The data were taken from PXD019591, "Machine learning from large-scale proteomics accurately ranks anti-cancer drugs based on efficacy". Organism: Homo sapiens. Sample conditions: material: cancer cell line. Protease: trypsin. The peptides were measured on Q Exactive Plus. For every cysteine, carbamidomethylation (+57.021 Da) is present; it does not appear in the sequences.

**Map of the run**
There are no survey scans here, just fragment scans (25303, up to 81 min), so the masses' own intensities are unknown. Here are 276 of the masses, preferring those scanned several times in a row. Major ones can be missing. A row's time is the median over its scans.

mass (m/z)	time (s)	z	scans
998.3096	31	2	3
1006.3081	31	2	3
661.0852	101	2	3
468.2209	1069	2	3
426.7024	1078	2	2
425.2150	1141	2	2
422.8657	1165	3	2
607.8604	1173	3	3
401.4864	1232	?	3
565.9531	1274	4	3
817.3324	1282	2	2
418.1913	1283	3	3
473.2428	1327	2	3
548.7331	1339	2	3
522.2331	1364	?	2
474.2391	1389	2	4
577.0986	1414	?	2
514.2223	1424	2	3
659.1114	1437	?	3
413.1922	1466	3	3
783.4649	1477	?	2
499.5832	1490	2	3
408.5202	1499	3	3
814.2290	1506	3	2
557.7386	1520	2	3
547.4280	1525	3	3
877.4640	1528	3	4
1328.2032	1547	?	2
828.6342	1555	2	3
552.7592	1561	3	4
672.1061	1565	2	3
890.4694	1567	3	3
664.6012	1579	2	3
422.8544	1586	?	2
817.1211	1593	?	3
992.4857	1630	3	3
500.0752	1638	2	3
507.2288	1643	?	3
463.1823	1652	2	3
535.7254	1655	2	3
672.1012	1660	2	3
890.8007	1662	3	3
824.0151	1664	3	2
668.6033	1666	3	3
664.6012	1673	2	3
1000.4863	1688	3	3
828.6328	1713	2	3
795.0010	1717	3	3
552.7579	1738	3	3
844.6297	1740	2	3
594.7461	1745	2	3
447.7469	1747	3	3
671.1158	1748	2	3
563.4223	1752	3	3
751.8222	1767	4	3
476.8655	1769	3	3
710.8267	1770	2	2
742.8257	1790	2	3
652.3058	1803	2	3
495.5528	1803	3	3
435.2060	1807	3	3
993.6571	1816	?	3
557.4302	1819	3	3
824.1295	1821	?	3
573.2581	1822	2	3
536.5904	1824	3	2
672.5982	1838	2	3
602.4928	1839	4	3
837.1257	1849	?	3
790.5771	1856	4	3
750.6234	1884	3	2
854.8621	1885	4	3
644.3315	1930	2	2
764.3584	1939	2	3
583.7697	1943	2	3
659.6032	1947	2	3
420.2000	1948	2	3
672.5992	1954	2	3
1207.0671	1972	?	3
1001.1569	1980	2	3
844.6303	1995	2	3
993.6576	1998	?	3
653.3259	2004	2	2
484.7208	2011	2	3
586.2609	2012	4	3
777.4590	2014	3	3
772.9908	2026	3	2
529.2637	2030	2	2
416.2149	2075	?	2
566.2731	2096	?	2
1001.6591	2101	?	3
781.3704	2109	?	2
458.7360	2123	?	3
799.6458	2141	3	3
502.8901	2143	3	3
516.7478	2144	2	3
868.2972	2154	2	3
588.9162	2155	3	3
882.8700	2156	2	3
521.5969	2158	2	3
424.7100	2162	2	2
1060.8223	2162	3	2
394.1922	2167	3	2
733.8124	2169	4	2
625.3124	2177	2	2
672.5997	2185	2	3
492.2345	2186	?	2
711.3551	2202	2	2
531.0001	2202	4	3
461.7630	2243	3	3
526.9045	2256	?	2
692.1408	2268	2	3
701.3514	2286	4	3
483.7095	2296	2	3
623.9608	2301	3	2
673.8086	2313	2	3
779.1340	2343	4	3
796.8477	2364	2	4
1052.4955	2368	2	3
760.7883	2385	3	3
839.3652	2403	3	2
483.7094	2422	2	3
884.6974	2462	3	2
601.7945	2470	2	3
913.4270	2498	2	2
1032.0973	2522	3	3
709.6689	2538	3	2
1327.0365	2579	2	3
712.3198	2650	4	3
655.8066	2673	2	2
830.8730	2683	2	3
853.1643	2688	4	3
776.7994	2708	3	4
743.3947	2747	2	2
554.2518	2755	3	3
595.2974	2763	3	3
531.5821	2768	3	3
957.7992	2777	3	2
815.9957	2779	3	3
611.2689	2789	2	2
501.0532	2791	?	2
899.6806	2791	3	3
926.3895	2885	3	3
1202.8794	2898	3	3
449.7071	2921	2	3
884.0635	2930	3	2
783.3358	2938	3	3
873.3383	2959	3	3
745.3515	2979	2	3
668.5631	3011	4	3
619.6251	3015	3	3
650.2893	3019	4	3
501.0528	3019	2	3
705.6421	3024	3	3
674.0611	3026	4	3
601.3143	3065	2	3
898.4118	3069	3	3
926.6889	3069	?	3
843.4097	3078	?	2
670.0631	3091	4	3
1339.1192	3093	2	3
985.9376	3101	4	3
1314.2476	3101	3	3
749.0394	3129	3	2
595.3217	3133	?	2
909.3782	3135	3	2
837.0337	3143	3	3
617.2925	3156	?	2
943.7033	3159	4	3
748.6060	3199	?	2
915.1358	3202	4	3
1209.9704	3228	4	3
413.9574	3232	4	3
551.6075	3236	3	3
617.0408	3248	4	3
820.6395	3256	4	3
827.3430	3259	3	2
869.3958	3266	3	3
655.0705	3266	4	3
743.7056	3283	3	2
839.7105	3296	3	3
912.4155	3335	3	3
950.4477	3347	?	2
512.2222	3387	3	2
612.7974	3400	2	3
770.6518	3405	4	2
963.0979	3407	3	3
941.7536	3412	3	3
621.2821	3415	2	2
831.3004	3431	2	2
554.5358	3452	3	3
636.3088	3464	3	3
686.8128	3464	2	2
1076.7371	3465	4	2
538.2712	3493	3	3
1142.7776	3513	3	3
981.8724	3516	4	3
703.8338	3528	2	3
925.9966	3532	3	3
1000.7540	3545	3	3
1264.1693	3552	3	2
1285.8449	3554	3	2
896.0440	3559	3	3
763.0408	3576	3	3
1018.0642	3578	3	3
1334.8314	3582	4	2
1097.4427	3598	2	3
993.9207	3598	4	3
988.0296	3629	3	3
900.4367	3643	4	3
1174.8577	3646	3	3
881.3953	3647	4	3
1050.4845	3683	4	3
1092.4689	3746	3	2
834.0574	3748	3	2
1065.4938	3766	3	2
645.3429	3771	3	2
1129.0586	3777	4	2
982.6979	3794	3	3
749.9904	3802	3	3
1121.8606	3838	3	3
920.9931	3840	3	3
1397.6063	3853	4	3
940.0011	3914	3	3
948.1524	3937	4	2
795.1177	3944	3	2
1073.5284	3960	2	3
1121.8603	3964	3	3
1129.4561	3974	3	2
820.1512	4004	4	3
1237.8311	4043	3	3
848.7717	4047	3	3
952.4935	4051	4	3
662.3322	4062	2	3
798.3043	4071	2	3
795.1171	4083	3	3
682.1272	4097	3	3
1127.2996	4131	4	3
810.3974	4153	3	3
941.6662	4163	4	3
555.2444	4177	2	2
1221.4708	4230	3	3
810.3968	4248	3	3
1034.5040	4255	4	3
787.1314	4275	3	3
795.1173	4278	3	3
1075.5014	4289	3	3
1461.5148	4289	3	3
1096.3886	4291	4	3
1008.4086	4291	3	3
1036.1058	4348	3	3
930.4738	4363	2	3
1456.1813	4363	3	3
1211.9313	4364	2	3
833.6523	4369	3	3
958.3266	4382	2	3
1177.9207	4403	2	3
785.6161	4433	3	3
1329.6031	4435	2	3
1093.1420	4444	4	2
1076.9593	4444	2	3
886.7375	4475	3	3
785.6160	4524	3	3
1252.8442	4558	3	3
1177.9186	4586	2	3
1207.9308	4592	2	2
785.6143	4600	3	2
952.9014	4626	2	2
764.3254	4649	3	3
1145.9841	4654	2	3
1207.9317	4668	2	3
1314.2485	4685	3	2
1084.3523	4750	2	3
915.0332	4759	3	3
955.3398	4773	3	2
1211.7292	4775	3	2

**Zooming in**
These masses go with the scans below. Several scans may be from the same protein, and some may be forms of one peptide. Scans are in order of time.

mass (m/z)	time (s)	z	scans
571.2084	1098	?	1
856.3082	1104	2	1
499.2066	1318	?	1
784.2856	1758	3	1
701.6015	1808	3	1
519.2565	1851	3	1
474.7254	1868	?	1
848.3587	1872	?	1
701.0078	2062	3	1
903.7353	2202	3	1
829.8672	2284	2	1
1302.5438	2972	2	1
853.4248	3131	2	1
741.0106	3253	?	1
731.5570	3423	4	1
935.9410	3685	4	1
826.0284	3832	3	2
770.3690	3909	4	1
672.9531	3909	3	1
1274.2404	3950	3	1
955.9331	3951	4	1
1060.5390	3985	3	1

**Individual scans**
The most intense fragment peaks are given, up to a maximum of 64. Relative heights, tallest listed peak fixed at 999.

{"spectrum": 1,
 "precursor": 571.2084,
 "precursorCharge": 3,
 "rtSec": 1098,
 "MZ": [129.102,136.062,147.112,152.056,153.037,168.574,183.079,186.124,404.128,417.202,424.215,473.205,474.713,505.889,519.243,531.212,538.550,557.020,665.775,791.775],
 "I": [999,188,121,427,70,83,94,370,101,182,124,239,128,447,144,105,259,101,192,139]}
Peak assignments: y1-H2O 129.10; y1 147.11; b2 186.12; y7^2 417.20; y8^2 474.71; y4 519.24; parent-H3PO4^3 538.55
Putative IDs: {"GKS(+79.97)DS(+79.97)EDGEKENEK": 0.90}
Protein: AP-3 complex subunit beta-1 (AP3B1, O00203)

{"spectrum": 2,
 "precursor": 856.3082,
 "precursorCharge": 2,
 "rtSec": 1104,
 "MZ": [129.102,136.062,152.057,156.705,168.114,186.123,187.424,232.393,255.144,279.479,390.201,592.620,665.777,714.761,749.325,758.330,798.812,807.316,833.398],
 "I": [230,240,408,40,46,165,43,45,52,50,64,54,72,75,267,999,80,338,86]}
Peak assignments: y1-H2O 129.10; b2-H2O 168.11; b2 186.12; b3-H3PO4 255.14; y3 390.20; y12-H3PO4^2 714.76; parent-H3PO4^2 807.32; y7 833.40
Putative IDs: {"GKS(+79.97)DS(+79.97)EDGEKENEK": 0.90}
Protein: AP-3 complex subunit beta-1 (AP3B1, O00203)

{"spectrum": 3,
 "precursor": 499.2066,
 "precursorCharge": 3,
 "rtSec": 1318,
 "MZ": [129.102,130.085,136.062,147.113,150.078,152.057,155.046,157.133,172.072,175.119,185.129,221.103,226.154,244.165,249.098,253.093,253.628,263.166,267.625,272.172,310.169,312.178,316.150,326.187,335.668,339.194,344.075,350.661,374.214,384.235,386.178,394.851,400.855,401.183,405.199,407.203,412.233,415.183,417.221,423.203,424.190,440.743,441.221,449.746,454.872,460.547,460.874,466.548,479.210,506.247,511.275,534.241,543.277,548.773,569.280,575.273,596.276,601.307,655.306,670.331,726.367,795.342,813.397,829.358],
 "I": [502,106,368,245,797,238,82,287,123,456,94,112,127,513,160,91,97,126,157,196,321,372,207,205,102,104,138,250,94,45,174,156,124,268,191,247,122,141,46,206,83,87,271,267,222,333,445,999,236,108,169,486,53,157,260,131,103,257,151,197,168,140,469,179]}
Peak assignments: y1 175.12; a2 221.10; b2 249.10; b4^2 267.63; y2 312.18; b5^2 316.15; b6-H3PO4^2 350.66; b3 405.20; b7-H3PO4^2 415.18; y3-NH3 424.19; y3 441.22; parent-H3PO4^3 466.55; b8-H3PO4^2 479.21; a4 506.25; b4 534.24; y4 569.28; y9-H3PO4^2 575.27; b7-H3PO4 829.36
Putative IDs: {"(-17.03)-QHREPS(+79.97)EQEHR": 0.99}
Protein: Smad nuclear-interacting protein 1 (SNIP1, Q8TAD8)

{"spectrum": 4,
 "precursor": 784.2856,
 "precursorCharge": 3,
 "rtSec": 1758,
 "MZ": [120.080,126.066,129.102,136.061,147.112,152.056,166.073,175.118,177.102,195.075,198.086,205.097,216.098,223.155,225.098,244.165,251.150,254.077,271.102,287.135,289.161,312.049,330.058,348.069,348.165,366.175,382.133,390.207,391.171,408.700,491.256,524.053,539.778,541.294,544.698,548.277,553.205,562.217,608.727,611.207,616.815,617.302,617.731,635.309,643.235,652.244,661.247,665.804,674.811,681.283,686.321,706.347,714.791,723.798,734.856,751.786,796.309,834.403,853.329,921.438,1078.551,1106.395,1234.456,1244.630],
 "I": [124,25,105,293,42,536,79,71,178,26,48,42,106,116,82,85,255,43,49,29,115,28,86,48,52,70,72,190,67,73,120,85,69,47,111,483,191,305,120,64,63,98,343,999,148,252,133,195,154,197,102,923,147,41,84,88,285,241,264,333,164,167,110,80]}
Peak assignments: y1 175.12; int QS-H2O 198.09; int QS 216.10; a2 223.16; b2 251.15; int SQA 287.14; y3 289.16; b3-H2O 348.17; b3 366.18; y4 390.21; y9-H2O^2 408.70; y5 491.26; y6 548.28; y7-H2O 617.30; y7 635.31; b6 681.28; y8 706.35; b7 796.31; y9 834.40; b8 853.33; y10 921.44
Putative IDs: {"HLDGEEDGS(+79.97)S(+79.97)DQSQASGTTGGR": 0.95}
Protein: Melanoma-associated antigen D2 (MAGED2, Q9UNF1)

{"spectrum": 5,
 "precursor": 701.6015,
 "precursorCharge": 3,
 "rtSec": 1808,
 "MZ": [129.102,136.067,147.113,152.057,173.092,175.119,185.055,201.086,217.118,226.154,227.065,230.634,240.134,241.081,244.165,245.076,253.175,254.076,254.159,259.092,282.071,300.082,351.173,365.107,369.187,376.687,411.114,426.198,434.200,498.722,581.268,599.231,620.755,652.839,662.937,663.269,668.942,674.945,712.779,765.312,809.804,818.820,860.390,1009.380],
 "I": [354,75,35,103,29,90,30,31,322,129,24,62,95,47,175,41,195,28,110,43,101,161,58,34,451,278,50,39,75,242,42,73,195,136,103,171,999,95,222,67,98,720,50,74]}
Peak assignments: y1 175.12; int DE-H2O 227.07; y3^2 230.63; int DE 245.08; b2 254.16; b3-H2O 351.17; b3 369.19; y5^2 376.69; y6^2 434.20; y7^2 498.72; b5 581.27; y9^2 620.76; parent-H3PO4^3 668.94; y11-H3PO4^2 712.78; b7-H3PO4 765.31; y13-H3PO4^2 818.82; b9-H3PO4 1009.38
Putative IDs: {"RPDPDS(+79.97)DEDEDYERER": 0.99}
Protein: Splicing factor 45 (RBM17, Q96I25)

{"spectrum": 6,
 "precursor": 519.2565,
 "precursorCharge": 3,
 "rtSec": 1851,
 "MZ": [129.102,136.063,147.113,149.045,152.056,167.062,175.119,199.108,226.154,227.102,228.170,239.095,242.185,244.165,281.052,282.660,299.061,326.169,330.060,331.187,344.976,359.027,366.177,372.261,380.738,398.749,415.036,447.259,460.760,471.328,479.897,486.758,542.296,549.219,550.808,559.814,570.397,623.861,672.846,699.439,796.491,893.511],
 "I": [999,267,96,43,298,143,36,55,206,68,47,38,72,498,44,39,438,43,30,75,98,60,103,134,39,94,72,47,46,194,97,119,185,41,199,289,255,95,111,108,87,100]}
Peak assignments: y1-H2O 129.10; y1 147.11; y2-H2O 226.15; b2 242.19; y2 244.17; int PEV 326.17; y3 372.26; y7^2 398.75; y4 471.33; y5 570.40; y12-H3PO4^2 672.85; y6 699.44; y7 796.49
Putative IDs: {"IKS(+79.97)S(+79.97)PSPEVVKPK": 0.40, "IKSS(+79.97)PS(+79.97)PEVVKPK": 0.40, "IKS(+79.97)SPS(+79.97)PEVVKPK": 0.20}
Localization is not certain.
Protein: Probable JmjC domain-containing histone demethylation protein 2C (JMJD1C, Q15652)

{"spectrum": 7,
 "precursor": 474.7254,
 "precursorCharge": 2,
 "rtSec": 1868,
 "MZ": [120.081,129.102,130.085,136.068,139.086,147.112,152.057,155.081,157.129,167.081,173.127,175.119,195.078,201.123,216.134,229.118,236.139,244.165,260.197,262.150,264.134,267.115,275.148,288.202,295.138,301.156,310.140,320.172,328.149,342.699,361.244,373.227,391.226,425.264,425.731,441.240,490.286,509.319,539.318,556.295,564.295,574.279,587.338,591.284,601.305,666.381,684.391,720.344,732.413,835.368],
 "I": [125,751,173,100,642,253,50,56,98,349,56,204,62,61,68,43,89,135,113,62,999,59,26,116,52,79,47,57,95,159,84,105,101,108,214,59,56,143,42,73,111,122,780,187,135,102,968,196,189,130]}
Peak assignments: y1-H2O 129.10; y1-NH3 130.09; y1 147.11; b2-H3PO4 167.08; y2 260.20; b3-H3PO4 264.13; int PET-H2O 310.14; int PET 328.15; y6^2 342.70; y3 361.24; y7^2 391.23; parent-H3PO4^2 425.73; y4 490.29; y5 587.34; y6-H2O 666.38; y6 684.39
Putative IDs: {"S(+79.97)PPPETIK": 0.95}
Protein: Probable JmjC domain-containing histone demethylation protein 2C (JMJD1C, Q15652) (or a close relative)

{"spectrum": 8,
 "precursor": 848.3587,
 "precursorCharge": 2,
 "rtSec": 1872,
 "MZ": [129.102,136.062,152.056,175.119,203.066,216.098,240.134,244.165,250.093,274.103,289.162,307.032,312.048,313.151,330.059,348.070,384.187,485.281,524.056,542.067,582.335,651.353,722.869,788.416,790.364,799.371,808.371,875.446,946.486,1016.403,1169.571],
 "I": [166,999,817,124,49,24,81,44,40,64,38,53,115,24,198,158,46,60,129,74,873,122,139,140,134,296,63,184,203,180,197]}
Peak assignments: y1 175.12; b2 203.07; b3 274.10; y2 289.16; y4 485.28; y5 582.34; y6-H3PO4 651.35; y7-H3PO4 788.42; parent-H3PO4^2 799.37; y8-H3PO4 875.45; y9-H3PO4 946.49; b10-H3PO4 1016.40
Putative IDs: {"SDATNYASHS(+79.97)PPVNR": 0.99}
Protein: AMSH-like protease (STAMBPL1, Q96FJ0)

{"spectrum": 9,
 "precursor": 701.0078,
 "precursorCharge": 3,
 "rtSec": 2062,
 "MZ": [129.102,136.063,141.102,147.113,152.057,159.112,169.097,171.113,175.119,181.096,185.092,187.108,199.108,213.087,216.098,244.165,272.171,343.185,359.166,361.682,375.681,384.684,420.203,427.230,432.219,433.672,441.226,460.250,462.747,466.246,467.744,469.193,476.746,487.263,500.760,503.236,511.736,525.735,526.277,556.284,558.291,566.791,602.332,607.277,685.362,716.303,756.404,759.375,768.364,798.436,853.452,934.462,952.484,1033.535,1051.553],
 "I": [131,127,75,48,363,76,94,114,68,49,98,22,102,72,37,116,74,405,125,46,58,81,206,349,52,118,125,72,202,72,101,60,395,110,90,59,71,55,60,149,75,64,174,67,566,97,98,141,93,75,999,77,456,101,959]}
Peak assignments: no assignments
Putative IDs: no confident match

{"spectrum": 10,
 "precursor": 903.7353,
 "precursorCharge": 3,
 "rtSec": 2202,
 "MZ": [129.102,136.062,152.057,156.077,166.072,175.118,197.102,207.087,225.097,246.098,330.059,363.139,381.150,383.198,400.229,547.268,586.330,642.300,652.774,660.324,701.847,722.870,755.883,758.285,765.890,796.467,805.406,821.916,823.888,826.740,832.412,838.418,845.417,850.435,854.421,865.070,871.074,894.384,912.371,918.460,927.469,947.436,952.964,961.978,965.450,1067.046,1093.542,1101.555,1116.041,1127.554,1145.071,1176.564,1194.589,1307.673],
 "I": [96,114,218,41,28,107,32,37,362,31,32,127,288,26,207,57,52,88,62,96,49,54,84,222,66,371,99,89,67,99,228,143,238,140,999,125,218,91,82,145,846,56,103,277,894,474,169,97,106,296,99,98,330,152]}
Peak assignments: y1 175.12; a2 197.10; b2-H2O 207.09; b2 225.10; b4-H3PO4 381.15; b13-H3PO4^2 652.77; y13^2 722.87; b7-H3PO4 758.29; y15^2 821.92; b16-H3PO4^2 823.89; y16^2 850.44; parent-H3PO4^3 871.07; y18-H2O^2 918.46; y18^2 927.47; y9-H2O 947.44; y19-H3PO4^2 961.98; y9 965.45; y21-H3PO4^2 1067.05; y10 1093.54; y21^2 1116.04; y11 1194.59; y12 1307.67
Putative IDs: {"HSSS(+79.97)PLS(+79.97)PGGPTHLTKPTTTSSSER": 0.85, "HSS(+79.97)SPLS(+79.97)PGGPTHLTKPTTTSSSER": 0.10}
Localization is not certain.
Protein: Nuclear receptor corepressor 2 (NCOR2, Q9Y618)

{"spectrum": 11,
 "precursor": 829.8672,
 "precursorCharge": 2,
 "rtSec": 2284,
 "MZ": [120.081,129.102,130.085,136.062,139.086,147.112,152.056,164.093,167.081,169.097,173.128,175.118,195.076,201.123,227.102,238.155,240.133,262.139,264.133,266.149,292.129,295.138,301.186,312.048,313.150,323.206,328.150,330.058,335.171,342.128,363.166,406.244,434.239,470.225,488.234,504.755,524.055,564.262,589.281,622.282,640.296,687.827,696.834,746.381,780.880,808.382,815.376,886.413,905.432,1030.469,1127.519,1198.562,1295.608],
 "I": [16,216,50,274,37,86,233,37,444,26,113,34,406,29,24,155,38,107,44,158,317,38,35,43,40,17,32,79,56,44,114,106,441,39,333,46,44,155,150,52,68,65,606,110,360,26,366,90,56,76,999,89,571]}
Peak assignments: y1-H2O 129.10; y1-NH3 130.09; y1 147.11; b2-H3PO4 169.10; int PE 227.10; y2 262.14; b3-H3PO4 266.15; int APGS 313.15; int PET 328.15; int PED 342.13; b5-H3PO4 434.24; y4-H2O 470.23; y4 488.23; y11^2 564.26; y5 589.28; y14-H2O^2 687.83; y14^2 696.83; b9-H3PO4 746.38; parent-H3PO4^2 780.88; y7 815.38; y8 886.41; y10 1030.47; y11 1127.52; y12 1198.56; y13 1295.61
Putative IDs: {"VS(+79.97)PPAPGSAPETPEDK": 0.99}
Protein: Unconventional myosin-IXb (MYO9B, Q13459)

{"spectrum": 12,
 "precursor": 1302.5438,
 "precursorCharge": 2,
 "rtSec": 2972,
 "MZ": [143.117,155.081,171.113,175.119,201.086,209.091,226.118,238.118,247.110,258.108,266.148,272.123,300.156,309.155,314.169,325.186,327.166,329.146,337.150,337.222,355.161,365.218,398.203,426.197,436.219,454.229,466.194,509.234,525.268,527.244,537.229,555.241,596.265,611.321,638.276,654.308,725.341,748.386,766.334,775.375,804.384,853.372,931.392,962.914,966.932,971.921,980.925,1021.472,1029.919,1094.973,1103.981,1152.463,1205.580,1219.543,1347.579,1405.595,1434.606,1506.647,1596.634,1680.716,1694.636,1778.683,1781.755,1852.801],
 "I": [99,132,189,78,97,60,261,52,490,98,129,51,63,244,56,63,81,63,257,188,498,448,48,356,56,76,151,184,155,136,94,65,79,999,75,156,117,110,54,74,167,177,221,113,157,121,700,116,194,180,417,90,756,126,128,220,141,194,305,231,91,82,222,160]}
Peak assignments: a2 143.12; b2 171.11; int PGA 226.12; y2 247.11; int GAE 258.11; int PPA 266.15; int AEA 272.12; b3 300.16; int GAEA 329.15; int AEPG 355.16; int PPAV 365.22; int PGAEA 426.20; b5-H2O 436.22; b5 454.23; b6 525.27; int PGAEAT 527.24; y6 611.32; b7 654.31; b8 725.34; y7 748.39; y10 1021.47; y23-H3PO4^2 1103.98; y12-H3PO4 1219.54; y14-H3PO4 1405.60; y15-H3PO4 1506.65; y17-H3PO4 1680.72; y17 1778.68; y18-H3PO4 1781.76; y19-H3PO4 1852.80
Putative IDs: {"VAEPGAEATSSTGEES(+79.97)GSEHPPAVPM": 0.90, "VAEPGAEATSSTGEESGS(+79.97)EHPPAVPM": 0.05}
Localization is not certain.
Protein: Ribosomal RNA processing protein 1 homolog B (RRP1B, Q14684)

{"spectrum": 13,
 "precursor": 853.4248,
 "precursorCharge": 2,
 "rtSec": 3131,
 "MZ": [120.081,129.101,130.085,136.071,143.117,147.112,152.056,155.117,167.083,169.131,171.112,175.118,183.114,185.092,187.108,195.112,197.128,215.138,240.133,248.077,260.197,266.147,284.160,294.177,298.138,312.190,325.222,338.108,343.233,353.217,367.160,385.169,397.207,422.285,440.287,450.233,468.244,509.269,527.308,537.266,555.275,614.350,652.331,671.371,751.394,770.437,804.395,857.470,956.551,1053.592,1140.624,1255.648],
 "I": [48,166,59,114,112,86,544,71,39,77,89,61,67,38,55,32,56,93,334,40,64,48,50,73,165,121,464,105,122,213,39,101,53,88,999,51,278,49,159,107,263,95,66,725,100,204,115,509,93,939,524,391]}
Peak assignments: y1-H2O 129.10; y1-NH3 130.09; a2 143.12; y1 147.11; int SP-H2O 167.08; int PV-CO 169.13; b2 171.11; int SP 185.09; int VS 187.11; int PP 195.11; int PV 197.13; b3-H3PO4 240.13; int SPV-H2O 266.15; int SPV 284.16; y3-H2O 325.22; b3 338.11; y3 343.23; b4-H3PO4 353.22; y4 440.29; b5-H3PO4 468.24; b6-H3PO4 555.28; y6 614.35; b7-H3PO4 652.33; y7 671.37; b8-H3PO4 751.39; y8 770.44; y9 857.47; y11 1053.59; y12 1140.62; y13 1255.65
Putative IDs: {"AVS(+79.97)LDSPVSVGSSPPVK": 0.99}
Protein: Nuclear receptor coactivator 3 (NCOA3, Q9Y6Q9)

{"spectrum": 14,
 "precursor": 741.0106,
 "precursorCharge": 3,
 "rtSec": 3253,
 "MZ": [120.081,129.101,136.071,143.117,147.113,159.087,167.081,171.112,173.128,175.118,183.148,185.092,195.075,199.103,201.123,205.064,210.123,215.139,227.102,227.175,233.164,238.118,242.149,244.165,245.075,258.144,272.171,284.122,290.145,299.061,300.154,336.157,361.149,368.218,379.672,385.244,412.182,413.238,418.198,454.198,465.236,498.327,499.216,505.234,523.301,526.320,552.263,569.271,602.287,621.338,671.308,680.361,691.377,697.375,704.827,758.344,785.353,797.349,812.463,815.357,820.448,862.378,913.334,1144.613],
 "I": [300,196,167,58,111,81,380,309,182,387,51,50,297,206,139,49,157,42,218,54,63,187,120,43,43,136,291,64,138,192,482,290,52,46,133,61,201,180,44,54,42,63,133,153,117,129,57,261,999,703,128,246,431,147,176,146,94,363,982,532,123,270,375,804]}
Peak assignments: a2 143.12; b2 171.11; y1 175.12; int SLG 258.14; int PEG 284.12; y2 290.15; b3 300.15; y6-H3PO4^2 336.16; y7-H3PO4^2 379.67; a4 385.24; int PEGQ 412.18; b4 413.24; y3 418.20; a5 498.33; int PEGQS 499.22; y4 505.23; b5 526.32; y5 602.29; y6-H3PO4 671.31; b7-NH3 680.36; y7-H3PO4 758.34; y8-H3PO4 815.36; y8 913.33
Putative IDs: {"LGELLGNPEGQSLGSS(+79.97)PSQDR": 0.99}
Protein: Zinc finger protein 623 (ZNF623, O75123)

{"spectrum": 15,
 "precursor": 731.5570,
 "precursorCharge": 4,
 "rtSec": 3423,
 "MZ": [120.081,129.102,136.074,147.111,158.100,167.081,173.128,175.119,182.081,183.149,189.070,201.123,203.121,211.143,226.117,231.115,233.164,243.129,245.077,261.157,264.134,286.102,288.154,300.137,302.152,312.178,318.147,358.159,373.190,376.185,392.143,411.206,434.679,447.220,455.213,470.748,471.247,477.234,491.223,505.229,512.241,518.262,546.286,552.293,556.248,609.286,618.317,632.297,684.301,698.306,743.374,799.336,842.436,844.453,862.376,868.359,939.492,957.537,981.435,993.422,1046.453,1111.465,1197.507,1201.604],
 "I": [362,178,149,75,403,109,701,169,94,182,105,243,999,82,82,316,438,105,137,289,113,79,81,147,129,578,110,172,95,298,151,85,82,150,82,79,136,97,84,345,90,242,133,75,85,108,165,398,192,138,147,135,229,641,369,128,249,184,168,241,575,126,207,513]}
Peak assignments: F immonium 120.08; y1 175.12; a2 203.12; b2 231.12; int SIS 288.15; b3-H2O 300.14; y2 312.18; b3 318.15; y7-H3PO4^2 434.68; y8-H3PO4^2 491.22; b5 518.26; int PFGHL 552.29; y4 556.25; y5 684.30; y6 799.34; y7-H3PO4 868.36; y8-H3PO4 981.44; y18-H3PO4^2 1046.45; b20-H2O^2 1111.47
Putative IDs: {"MVSISSEPFGHLVDDDDIS(+79.97)DQEDHR": 0.90}
Protein: EARP and GARP complex-interacting protein 1 (EIPR1, Q53HC9)

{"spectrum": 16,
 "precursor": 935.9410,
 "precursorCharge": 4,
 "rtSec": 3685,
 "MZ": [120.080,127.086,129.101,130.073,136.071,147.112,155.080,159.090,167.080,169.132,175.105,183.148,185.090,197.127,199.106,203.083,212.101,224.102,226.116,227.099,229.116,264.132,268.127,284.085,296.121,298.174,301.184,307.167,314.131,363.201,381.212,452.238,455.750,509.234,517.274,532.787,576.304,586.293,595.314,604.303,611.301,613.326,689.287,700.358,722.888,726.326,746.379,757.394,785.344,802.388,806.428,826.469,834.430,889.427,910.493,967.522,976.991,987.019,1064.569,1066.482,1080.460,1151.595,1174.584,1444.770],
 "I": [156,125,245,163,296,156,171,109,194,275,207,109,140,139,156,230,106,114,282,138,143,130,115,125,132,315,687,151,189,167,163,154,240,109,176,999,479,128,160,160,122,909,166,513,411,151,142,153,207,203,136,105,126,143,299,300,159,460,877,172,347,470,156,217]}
Peak assignments: int PG-CO 127.09; y1-H2O 129.10; y1 147.11; int PG 155.08; int SP-H2O 167.08; int PV-CO 169.13; int SP 185.09; int PV 197.13; int TP 199.11; b2 203.08; int PGG 212.10; int PE 227.10; int PES-H2O 296.12; int PVT 298.17; y3 301.18; y7^2 307.17; int PES 314.13; int PPVS 381.21; y10^2 455.75; y12^2 532.79; y13^2 576.30; y7-H2O 595.31; int PESPVT 611.30; y7 613.33; b7 689.29; y8 700.36; y16^2 722.89; y17-H3PO4^2 757.39; b8-NH3 785.34; y19-H3PO4^2 834.43; y10 910.49; y11 967.52; y12 1064.57; b10 1080.46; y13 1151.60; y16 1444.77
Putative IDs: {"AMVADNSLYDPESPVTPSTPGS(+79.97)PPVSPGPLSPGGTPGK": 0.60, "AMVADNSLYDPES(+79.97)PVTPSTPGSPPVSPGPLSPGGTPGK": 0.10, "AMVADNSLYDPESPVTPST(+79.97)PGSPPVSPGPLSPGGTPGK": 0.10}
Localization is not certain.
Protein: RELT-like protein 1 (RELL1, Q8IUW5), if the peptide is right

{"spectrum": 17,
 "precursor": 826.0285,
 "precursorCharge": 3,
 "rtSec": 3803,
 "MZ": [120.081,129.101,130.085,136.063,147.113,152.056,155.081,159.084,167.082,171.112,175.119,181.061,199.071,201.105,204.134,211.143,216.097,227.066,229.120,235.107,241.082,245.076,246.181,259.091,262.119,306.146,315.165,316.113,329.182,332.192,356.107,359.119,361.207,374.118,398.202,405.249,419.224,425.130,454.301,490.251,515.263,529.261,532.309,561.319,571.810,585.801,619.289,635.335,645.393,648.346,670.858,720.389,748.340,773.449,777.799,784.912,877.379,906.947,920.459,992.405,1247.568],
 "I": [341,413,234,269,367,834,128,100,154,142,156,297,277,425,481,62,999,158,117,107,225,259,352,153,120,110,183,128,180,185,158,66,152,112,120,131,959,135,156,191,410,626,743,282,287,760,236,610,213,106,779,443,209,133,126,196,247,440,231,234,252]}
Peak assignments: F immonium 120.08; y1-H2O 129.10; y1-NH3 130.09; y1 147.11; b2-NH3 199.07; y2 204.13; b2 216.10; int SFA 306.15; y3-NH3 315.17; int AED 316.11; b3 329.18; y3 332.19; int DDQ 359.12; b4-H2O 398.20; y4 419.22; y5 532.31; y6 645.39; y7 773.45; y11 1247.57
Putative IDs: {"SQLSFAEDIS(+79.97)ADEDDQILSQGK": 0.45, "SQLS(+79.97)FAEDISADEDDQILSQGK": 0.40}
Localization is not certain.
Protein: Ribosomal RNA processing protein 1 homolog B (RRP1B, Q14684)

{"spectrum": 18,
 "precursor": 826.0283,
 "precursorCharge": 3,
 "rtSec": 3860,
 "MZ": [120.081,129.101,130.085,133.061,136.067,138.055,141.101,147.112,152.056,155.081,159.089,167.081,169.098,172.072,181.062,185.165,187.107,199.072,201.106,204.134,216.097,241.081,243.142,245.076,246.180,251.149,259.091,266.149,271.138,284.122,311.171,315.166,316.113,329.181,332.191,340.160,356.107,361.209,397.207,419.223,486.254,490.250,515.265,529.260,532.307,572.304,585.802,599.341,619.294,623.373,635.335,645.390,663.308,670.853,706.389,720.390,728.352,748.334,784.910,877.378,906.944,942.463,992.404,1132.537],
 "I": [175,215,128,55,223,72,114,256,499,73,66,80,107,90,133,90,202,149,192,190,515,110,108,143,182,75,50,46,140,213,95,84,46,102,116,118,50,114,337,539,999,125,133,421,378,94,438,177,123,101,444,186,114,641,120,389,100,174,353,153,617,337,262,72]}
Peak assignments: F immonium 120.08; y1-H2O 129.10; y1-NH3 130.09; y1 147.11; y2-NH3 187.11; b2-NH3 199.07; y2 204.13; b2 216.10; b3-H2O 311.17; y3-NH3 315.17; int AED 316.11; b3 329.18; y3 332.19; y4 419.22; y5 532.31; y6 645.39; y10 1132.54
Putative IDs: {"SQLSFAEDIS(+79.97)ADEDDQILSQGK": 0.50, "SQLS(+79.97)FAEDISADEDDQILSQGK": 0.40}
Localization is not certain.
Protein: Ribosomal RNA processing protein 1 homolog B (RRP1B, Q14684)

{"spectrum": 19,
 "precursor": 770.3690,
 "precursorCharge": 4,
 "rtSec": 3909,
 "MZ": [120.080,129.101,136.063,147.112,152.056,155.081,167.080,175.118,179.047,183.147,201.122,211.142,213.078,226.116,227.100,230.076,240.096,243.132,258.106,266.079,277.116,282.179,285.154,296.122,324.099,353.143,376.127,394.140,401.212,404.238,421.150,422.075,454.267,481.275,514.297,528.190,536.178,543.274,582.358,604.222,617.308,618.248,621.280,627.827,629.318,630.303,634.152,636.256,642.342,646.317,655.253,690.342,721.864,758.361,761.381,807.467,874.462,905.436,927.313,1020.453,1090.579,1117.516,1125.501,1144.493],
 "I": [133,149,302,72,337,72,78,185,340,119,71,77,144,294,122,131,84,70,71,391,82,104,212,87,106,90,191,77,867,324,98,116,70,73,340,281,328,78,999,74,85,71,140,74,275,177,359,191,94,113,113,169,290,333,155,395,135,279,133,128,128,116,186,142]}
Peak assignments: y1-H2O 129.10; y1 147.11; b2 201.12; int PLA 282.18; y7^2 404.24; int PEEGD 528.19; y5 582.36; b6 617.31; y14-H3PO4^2 721.86; y7 807.47; y10 1090.58; b11 1144.49
Putative IDs: {"LSLTSDPEEGDPLALGPES(+79.97)PGEPQPPQLK": 0.90}
Protein: FK506-binding protein 15 (FKBP15, Q5T1M5)

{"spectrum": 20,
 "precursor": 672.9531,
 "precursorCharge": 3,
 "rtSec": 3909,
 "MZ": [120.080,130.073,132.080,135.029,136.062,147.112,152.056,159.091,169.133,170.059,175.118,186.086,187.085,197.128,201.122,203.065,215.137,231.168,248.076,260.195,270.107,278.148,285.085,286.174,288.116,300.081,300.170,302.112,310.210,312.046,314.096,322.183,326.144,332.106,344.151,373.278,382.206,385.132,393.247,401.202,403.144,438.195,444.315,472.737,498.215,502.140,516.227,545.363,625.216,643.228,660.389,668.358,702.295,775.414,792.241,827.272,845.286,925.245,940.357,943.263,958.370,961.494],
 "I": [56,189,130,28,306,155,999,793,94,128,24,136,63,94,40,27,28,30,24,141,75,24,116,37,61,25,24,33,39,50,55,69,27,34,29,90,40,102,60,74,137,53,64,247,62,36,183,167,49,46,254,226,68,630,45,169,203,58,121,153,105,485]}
Peak assignments: y1 147.11; W immonium 159.09; int GQ 186.09; int DS 203.07; y2 260.20; int DTA-H2O 270.11; int TAL 286.17; int DTA 288.12; int IW 300.17; int WD 302.11; int DDT-H2O 314.10; y6-NH3^2 322.18; b4-H2O 326.14; int DDT 332.11; b4 344.15; y3 373.28; int DTAL 401.20; int DDTA 403.14; y4 444.32; y8-NH3^2 472.74; y5 545.36; b7-H3PO4 643.23; y6 660.39; y7 775.41; b9-H3PO4 845.29; b9-H2O 925.25; b9 943.26; b10-H3PO4 958.37; y8 961.49
Putative IDs: {"GTGQS(+79.97)DDSDIWDDTALIK": 0.70, "GT(+79.97)GQSDDSDIWDDTALIK": 0.20, "GTGQSDDS(+79.97)DIWDDTALIK": 0.10}
Localization is not certain.
Protein: Survival motor neuron protein (SMN1, Q16637)

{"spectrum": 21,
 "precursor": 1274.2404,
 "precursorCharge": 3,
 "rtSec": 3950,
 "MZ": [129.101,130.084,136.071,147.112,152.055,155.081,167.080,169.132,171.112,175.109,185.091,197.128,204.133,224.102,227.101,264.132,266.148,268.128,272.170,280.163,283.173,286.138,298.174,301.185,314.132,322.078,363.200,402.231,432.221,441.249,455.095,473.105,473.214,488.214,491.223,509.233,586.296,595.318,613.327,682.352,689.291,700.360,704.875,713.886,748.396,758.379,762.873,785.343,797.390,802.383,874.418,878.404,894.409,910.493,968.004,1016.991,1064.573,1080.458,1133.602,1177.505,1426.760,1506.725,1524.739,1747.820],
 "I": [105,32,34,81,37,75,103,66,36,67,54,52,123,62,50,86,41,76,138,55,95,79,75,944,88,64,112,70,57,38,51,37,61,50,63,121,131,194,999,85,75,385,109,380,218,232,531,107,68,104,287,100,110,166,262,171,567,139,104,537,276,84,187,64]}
Peak assignments: y1-H2O 129.10; y1-NH3 130.08; y1 147.11; int PG 155.08; int SP-H2O 167.08; int PV-CO 169.13; int VA 171.11; int SP 185.09; int PV 197.13; y2 204.13; int PE 227.10; int PVT-H2O 280.16; y3-H2O 283.17; int VAD 286.14; int PVT 298.17; y3 301.19; int PES 314.13; int PGS(+79.97) 322.08; y4 402.23; y5-H2O 441.25; b5 488.21; y7-H2O 595.32; y7 613.33; y8-H2O 682.35; b7 689.29; y8 700.36; y16-H3PO4^2 713.89; y16^2 762.87; b8-NH3 785.34; y17-H3PO4^2 797.39; b8 802.38; y19-H3PO4^2 874.42; y10 910.49; y22-H3PO4^2 1016.99; y12 1064.57; b10 1080.46; y13-H3PO4 1133.60; b11 1177.51; y16-H3PO4 1426.76; y16-H2O 1506.73; y16 1524.74; y19-H3PO4 1747.82
Putative IDs: {"AMVADNSLYDPESPVTPSTPGS(+79.97)PPVS(+79.97)PGPLSPGGTPGK": 0.65, "AMVADNSLYDPESPVTPST(+79.97)PGSPPVS(+79.97)PGPLSPGGTPGK": 0.10, "AMVADNSLYDPESPVTPS(+79.97)TPGSPPVS(+79.97)PGPLSPGGTPGK": 0.05}
Localization is not certain.
Protein: RELT-like protein 1 (RELL1, Q8IUW5)

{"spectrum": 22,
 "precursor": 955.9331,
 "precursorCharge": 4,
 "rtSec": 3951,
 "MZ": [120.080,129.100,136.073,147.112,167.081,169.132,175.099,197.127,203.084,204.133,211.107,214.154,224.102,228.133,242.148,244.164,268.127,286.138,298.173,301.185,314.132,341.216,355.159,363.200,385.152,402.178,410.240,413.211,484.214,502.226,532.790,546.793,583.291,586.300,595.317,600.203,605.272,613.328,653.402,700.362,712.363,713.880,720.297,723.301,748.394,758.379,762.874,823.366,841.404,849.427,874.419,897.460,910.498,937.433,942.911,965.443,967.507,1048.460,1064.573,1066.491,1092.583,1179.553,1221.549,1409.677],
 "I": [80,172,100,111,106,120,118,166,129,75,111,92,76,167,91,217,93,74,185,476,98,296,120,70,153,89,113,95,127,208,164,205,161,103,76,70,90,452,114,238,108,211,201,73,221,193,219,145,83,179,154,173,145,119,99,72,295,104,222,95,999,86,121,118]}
Peak assignments: y1-H2O 129.10; Y immonium 136.07; y1 147.11; b2 203.08; y2 204.13; int VAD 286.14; int PVT 298.17; y3 301.19; int PES 314.13; y12^2 532.79; y7-H2O 595.32; y7 613.33; y8 700.36; y16-H3PO4^2 713.88; y16^2 762.87; y19-H3PO4^2 874.42; y10 910.50; b9 965.44; y11 967.51; y12 1064.57; y15-H2O 1409.68
Putative IDs: {"AMVADNSLYDPESPVTPSTPGS(+79.97)PPVS(+79.97)PGPLSPGGTPGK": 0.55, "AMVADNSLYDPES(+79.97)PVTPSTPGSPPVS(+79.97)PGPLSPGGTPGK": 0.15, "AMVADNSLYDPESPVT(+79.97)PSTPGSPPVS(+79.97)PGPLSPGGTPGK": 0.05, "AMVADNSLYDPESPVTPST(+79.97)PGSPPVS(+79.97)PGPLSPGGTPGK": 0.05}
Localization is not certain.
Protein: RELT-like protein 1 (RELL1, Q8IUW5)

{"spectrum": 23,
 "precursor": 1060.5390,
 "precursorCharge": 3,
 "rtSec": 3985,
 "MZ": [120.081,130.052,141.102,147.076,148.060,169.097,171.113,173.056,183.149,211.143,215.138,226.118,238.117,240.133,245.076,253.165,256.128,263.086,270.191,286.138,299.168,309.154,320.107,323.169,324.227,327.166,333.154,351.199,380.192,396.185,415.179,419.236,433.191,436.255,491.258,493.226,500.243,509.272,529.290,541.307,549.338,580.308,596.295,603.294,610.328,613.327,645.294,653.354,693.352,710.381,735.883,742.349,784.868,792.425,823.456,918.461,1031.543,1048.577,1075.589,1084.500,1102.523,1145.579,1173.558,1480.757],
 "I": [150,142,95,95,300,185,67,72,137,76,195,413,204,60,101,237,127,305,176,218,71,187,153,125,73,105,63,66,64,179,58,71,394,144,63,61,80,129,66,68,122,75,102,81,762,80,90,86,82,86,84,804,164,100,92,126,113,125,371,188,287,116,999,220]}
Peak assignments: int AP-CO 141.10; y1 148.06; int AP 169.10; int VA 171.11; int GD 173.06; int LP-CO 183.15; int LP 211.14; int PQ 226.12; int PAS-H2O 238.12; int APA 240.13; y2-H2O 245.08; b2-NH3 253.17; int PAS 256.13; y2 263.09; b2 270.19; int LGD 286.14; int QGI 299.17; y3 320.11; int PQP 323.17; int PIL 324.23; int APAS 327.17; y4-H2O 415.18; y4 433.19; int LPQP 436.26; b9-H2O^2 493.23; b5 541.31; int PQPIL 549.34; y6 603.29; b6-H3PO4 610.33; int PILSNQ 653.35; b16-H2O^2 784.87; b11-H3PO4 1075.59; b10 1102.52; b11 1173.56; y14 1480.76
Putative IDs: {"IRPSSS(+79.97)PPTVAPASASLPQPILSNQGILGDE": 0.85}
Protein: Isoform 4 of Nischarin (NISCH, Q9Y2I1-4)

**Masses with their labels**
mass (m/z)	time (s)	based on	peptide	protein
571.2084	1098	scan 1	GKS(+79.97)DS(+79.97)EDGEKENEK	AP3B1
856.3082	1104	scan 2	GKS(+79.97)DS(+79.97)EDGEKENEK	AP3B1
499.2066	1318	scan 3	(-17.03)-QHREPS(+79.97)EQEHR	SNIP1
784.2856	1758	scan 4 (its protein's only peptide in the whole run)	HLDGEEDGS(+79.97)S(+79.97)DQSQASGTTGGR	MAGED2 (rests on one peptide)
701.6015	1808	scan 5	RPDPDS(+79.97)DEDEDYERER	RBM17
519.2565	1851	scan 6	IKS(+79.97)S(+79.97)PSPEVVKPK (site uncertain)	JMJD1C
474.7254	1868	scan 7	S(+79.97)PPPETIK	JMJD1C (or a close relative)
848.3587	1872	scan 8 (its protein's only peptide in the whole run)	SDATNYASHS(+79.97)PPVNR	STAMBPL1 (rests on one peptide)
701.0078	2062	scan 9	unknown	-
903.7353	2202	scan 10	HSSS(+79.97)PLS(+79.97)PGGPTHLTKPTTTSSSER (site uncertain)	NCOR2
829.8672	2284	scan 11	VS(+79.97)PPAPGSAPETPEDK	MYO9B
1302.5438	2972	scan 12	VAEPGAEATSSTGEES(+79.97)GSEHPPAVPM (site uncertain)	RRP1B
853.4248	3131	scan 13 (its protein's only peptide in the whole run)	AVS(+79.97)LDSPVSVGSSPPVK	NCOA3 (rests on one peptide)
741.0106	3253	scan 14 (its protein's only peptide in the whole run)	LGELLGNPEGQSLGSS(+79.97)PSQDR	ZNF623 (rests on one peptide)
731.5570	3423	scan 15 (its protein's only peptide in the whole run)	MVSISSEPFGHLVDDDDIS(+79.97)DQEDHR	EIPR1 (rests on one peptide)
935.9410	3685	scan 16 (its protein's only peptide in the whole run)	AMVADNSLYDPESPVTPSTPGS(+79.97)PPVSPGPLSPGGTPGK (uncertain)	RELL1, if the peptide is right (rests on one peptide)
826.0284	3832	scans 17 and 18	SQLSFAEDIS(+79.97)ADEDDQILSQGK (site uncertain)	RRP1B
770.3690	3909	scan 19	LSLTSDPEEGDPLALGPES(+79.97)PGEPQPPQLK	FKBP15
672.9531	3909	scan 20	GTGQS(+79.97)DDSDIWDDTALIK (site uncertain)	SMN1
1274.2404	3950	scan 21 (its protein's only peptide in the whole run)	AMVADNSLYDPESPVTPSTPGS(+79.97)PPVS(+79.97)PGPLSPGGTPGK (site uncertain)	RELL1 (rests on one peptide)
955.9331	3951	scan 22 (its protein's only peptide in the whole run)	AMVADNSLYDPESPVTPSTPGS(+79.97)PPVS(+79.97)PGPLSPGGTPGK (site uncertain)	RELL1 (rests on one peptide)
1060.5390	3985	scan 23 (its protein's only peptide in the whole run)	IRPSSS(+79.97)PPTVAPASASLPQPILSNQGILGDE	NISCH (rests on one peptide)

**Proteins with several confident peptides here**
- Scans 6 and 7: 2 peptides of Probable JmjC domain-containing histone demethylation protein 2C (JMJD1C, Q15652). These scans cover residues 617-624 and 636-648 of its 2540 residues. 1 of the peptides could also come from a close relative.
- Scans 12, 17 and 18: 2 peptides of Ribosomal RNA processing protein 1 homolog B (RRP1B, Q14684). These scans cover residues 341-362 and 443-468 of its 758 residues.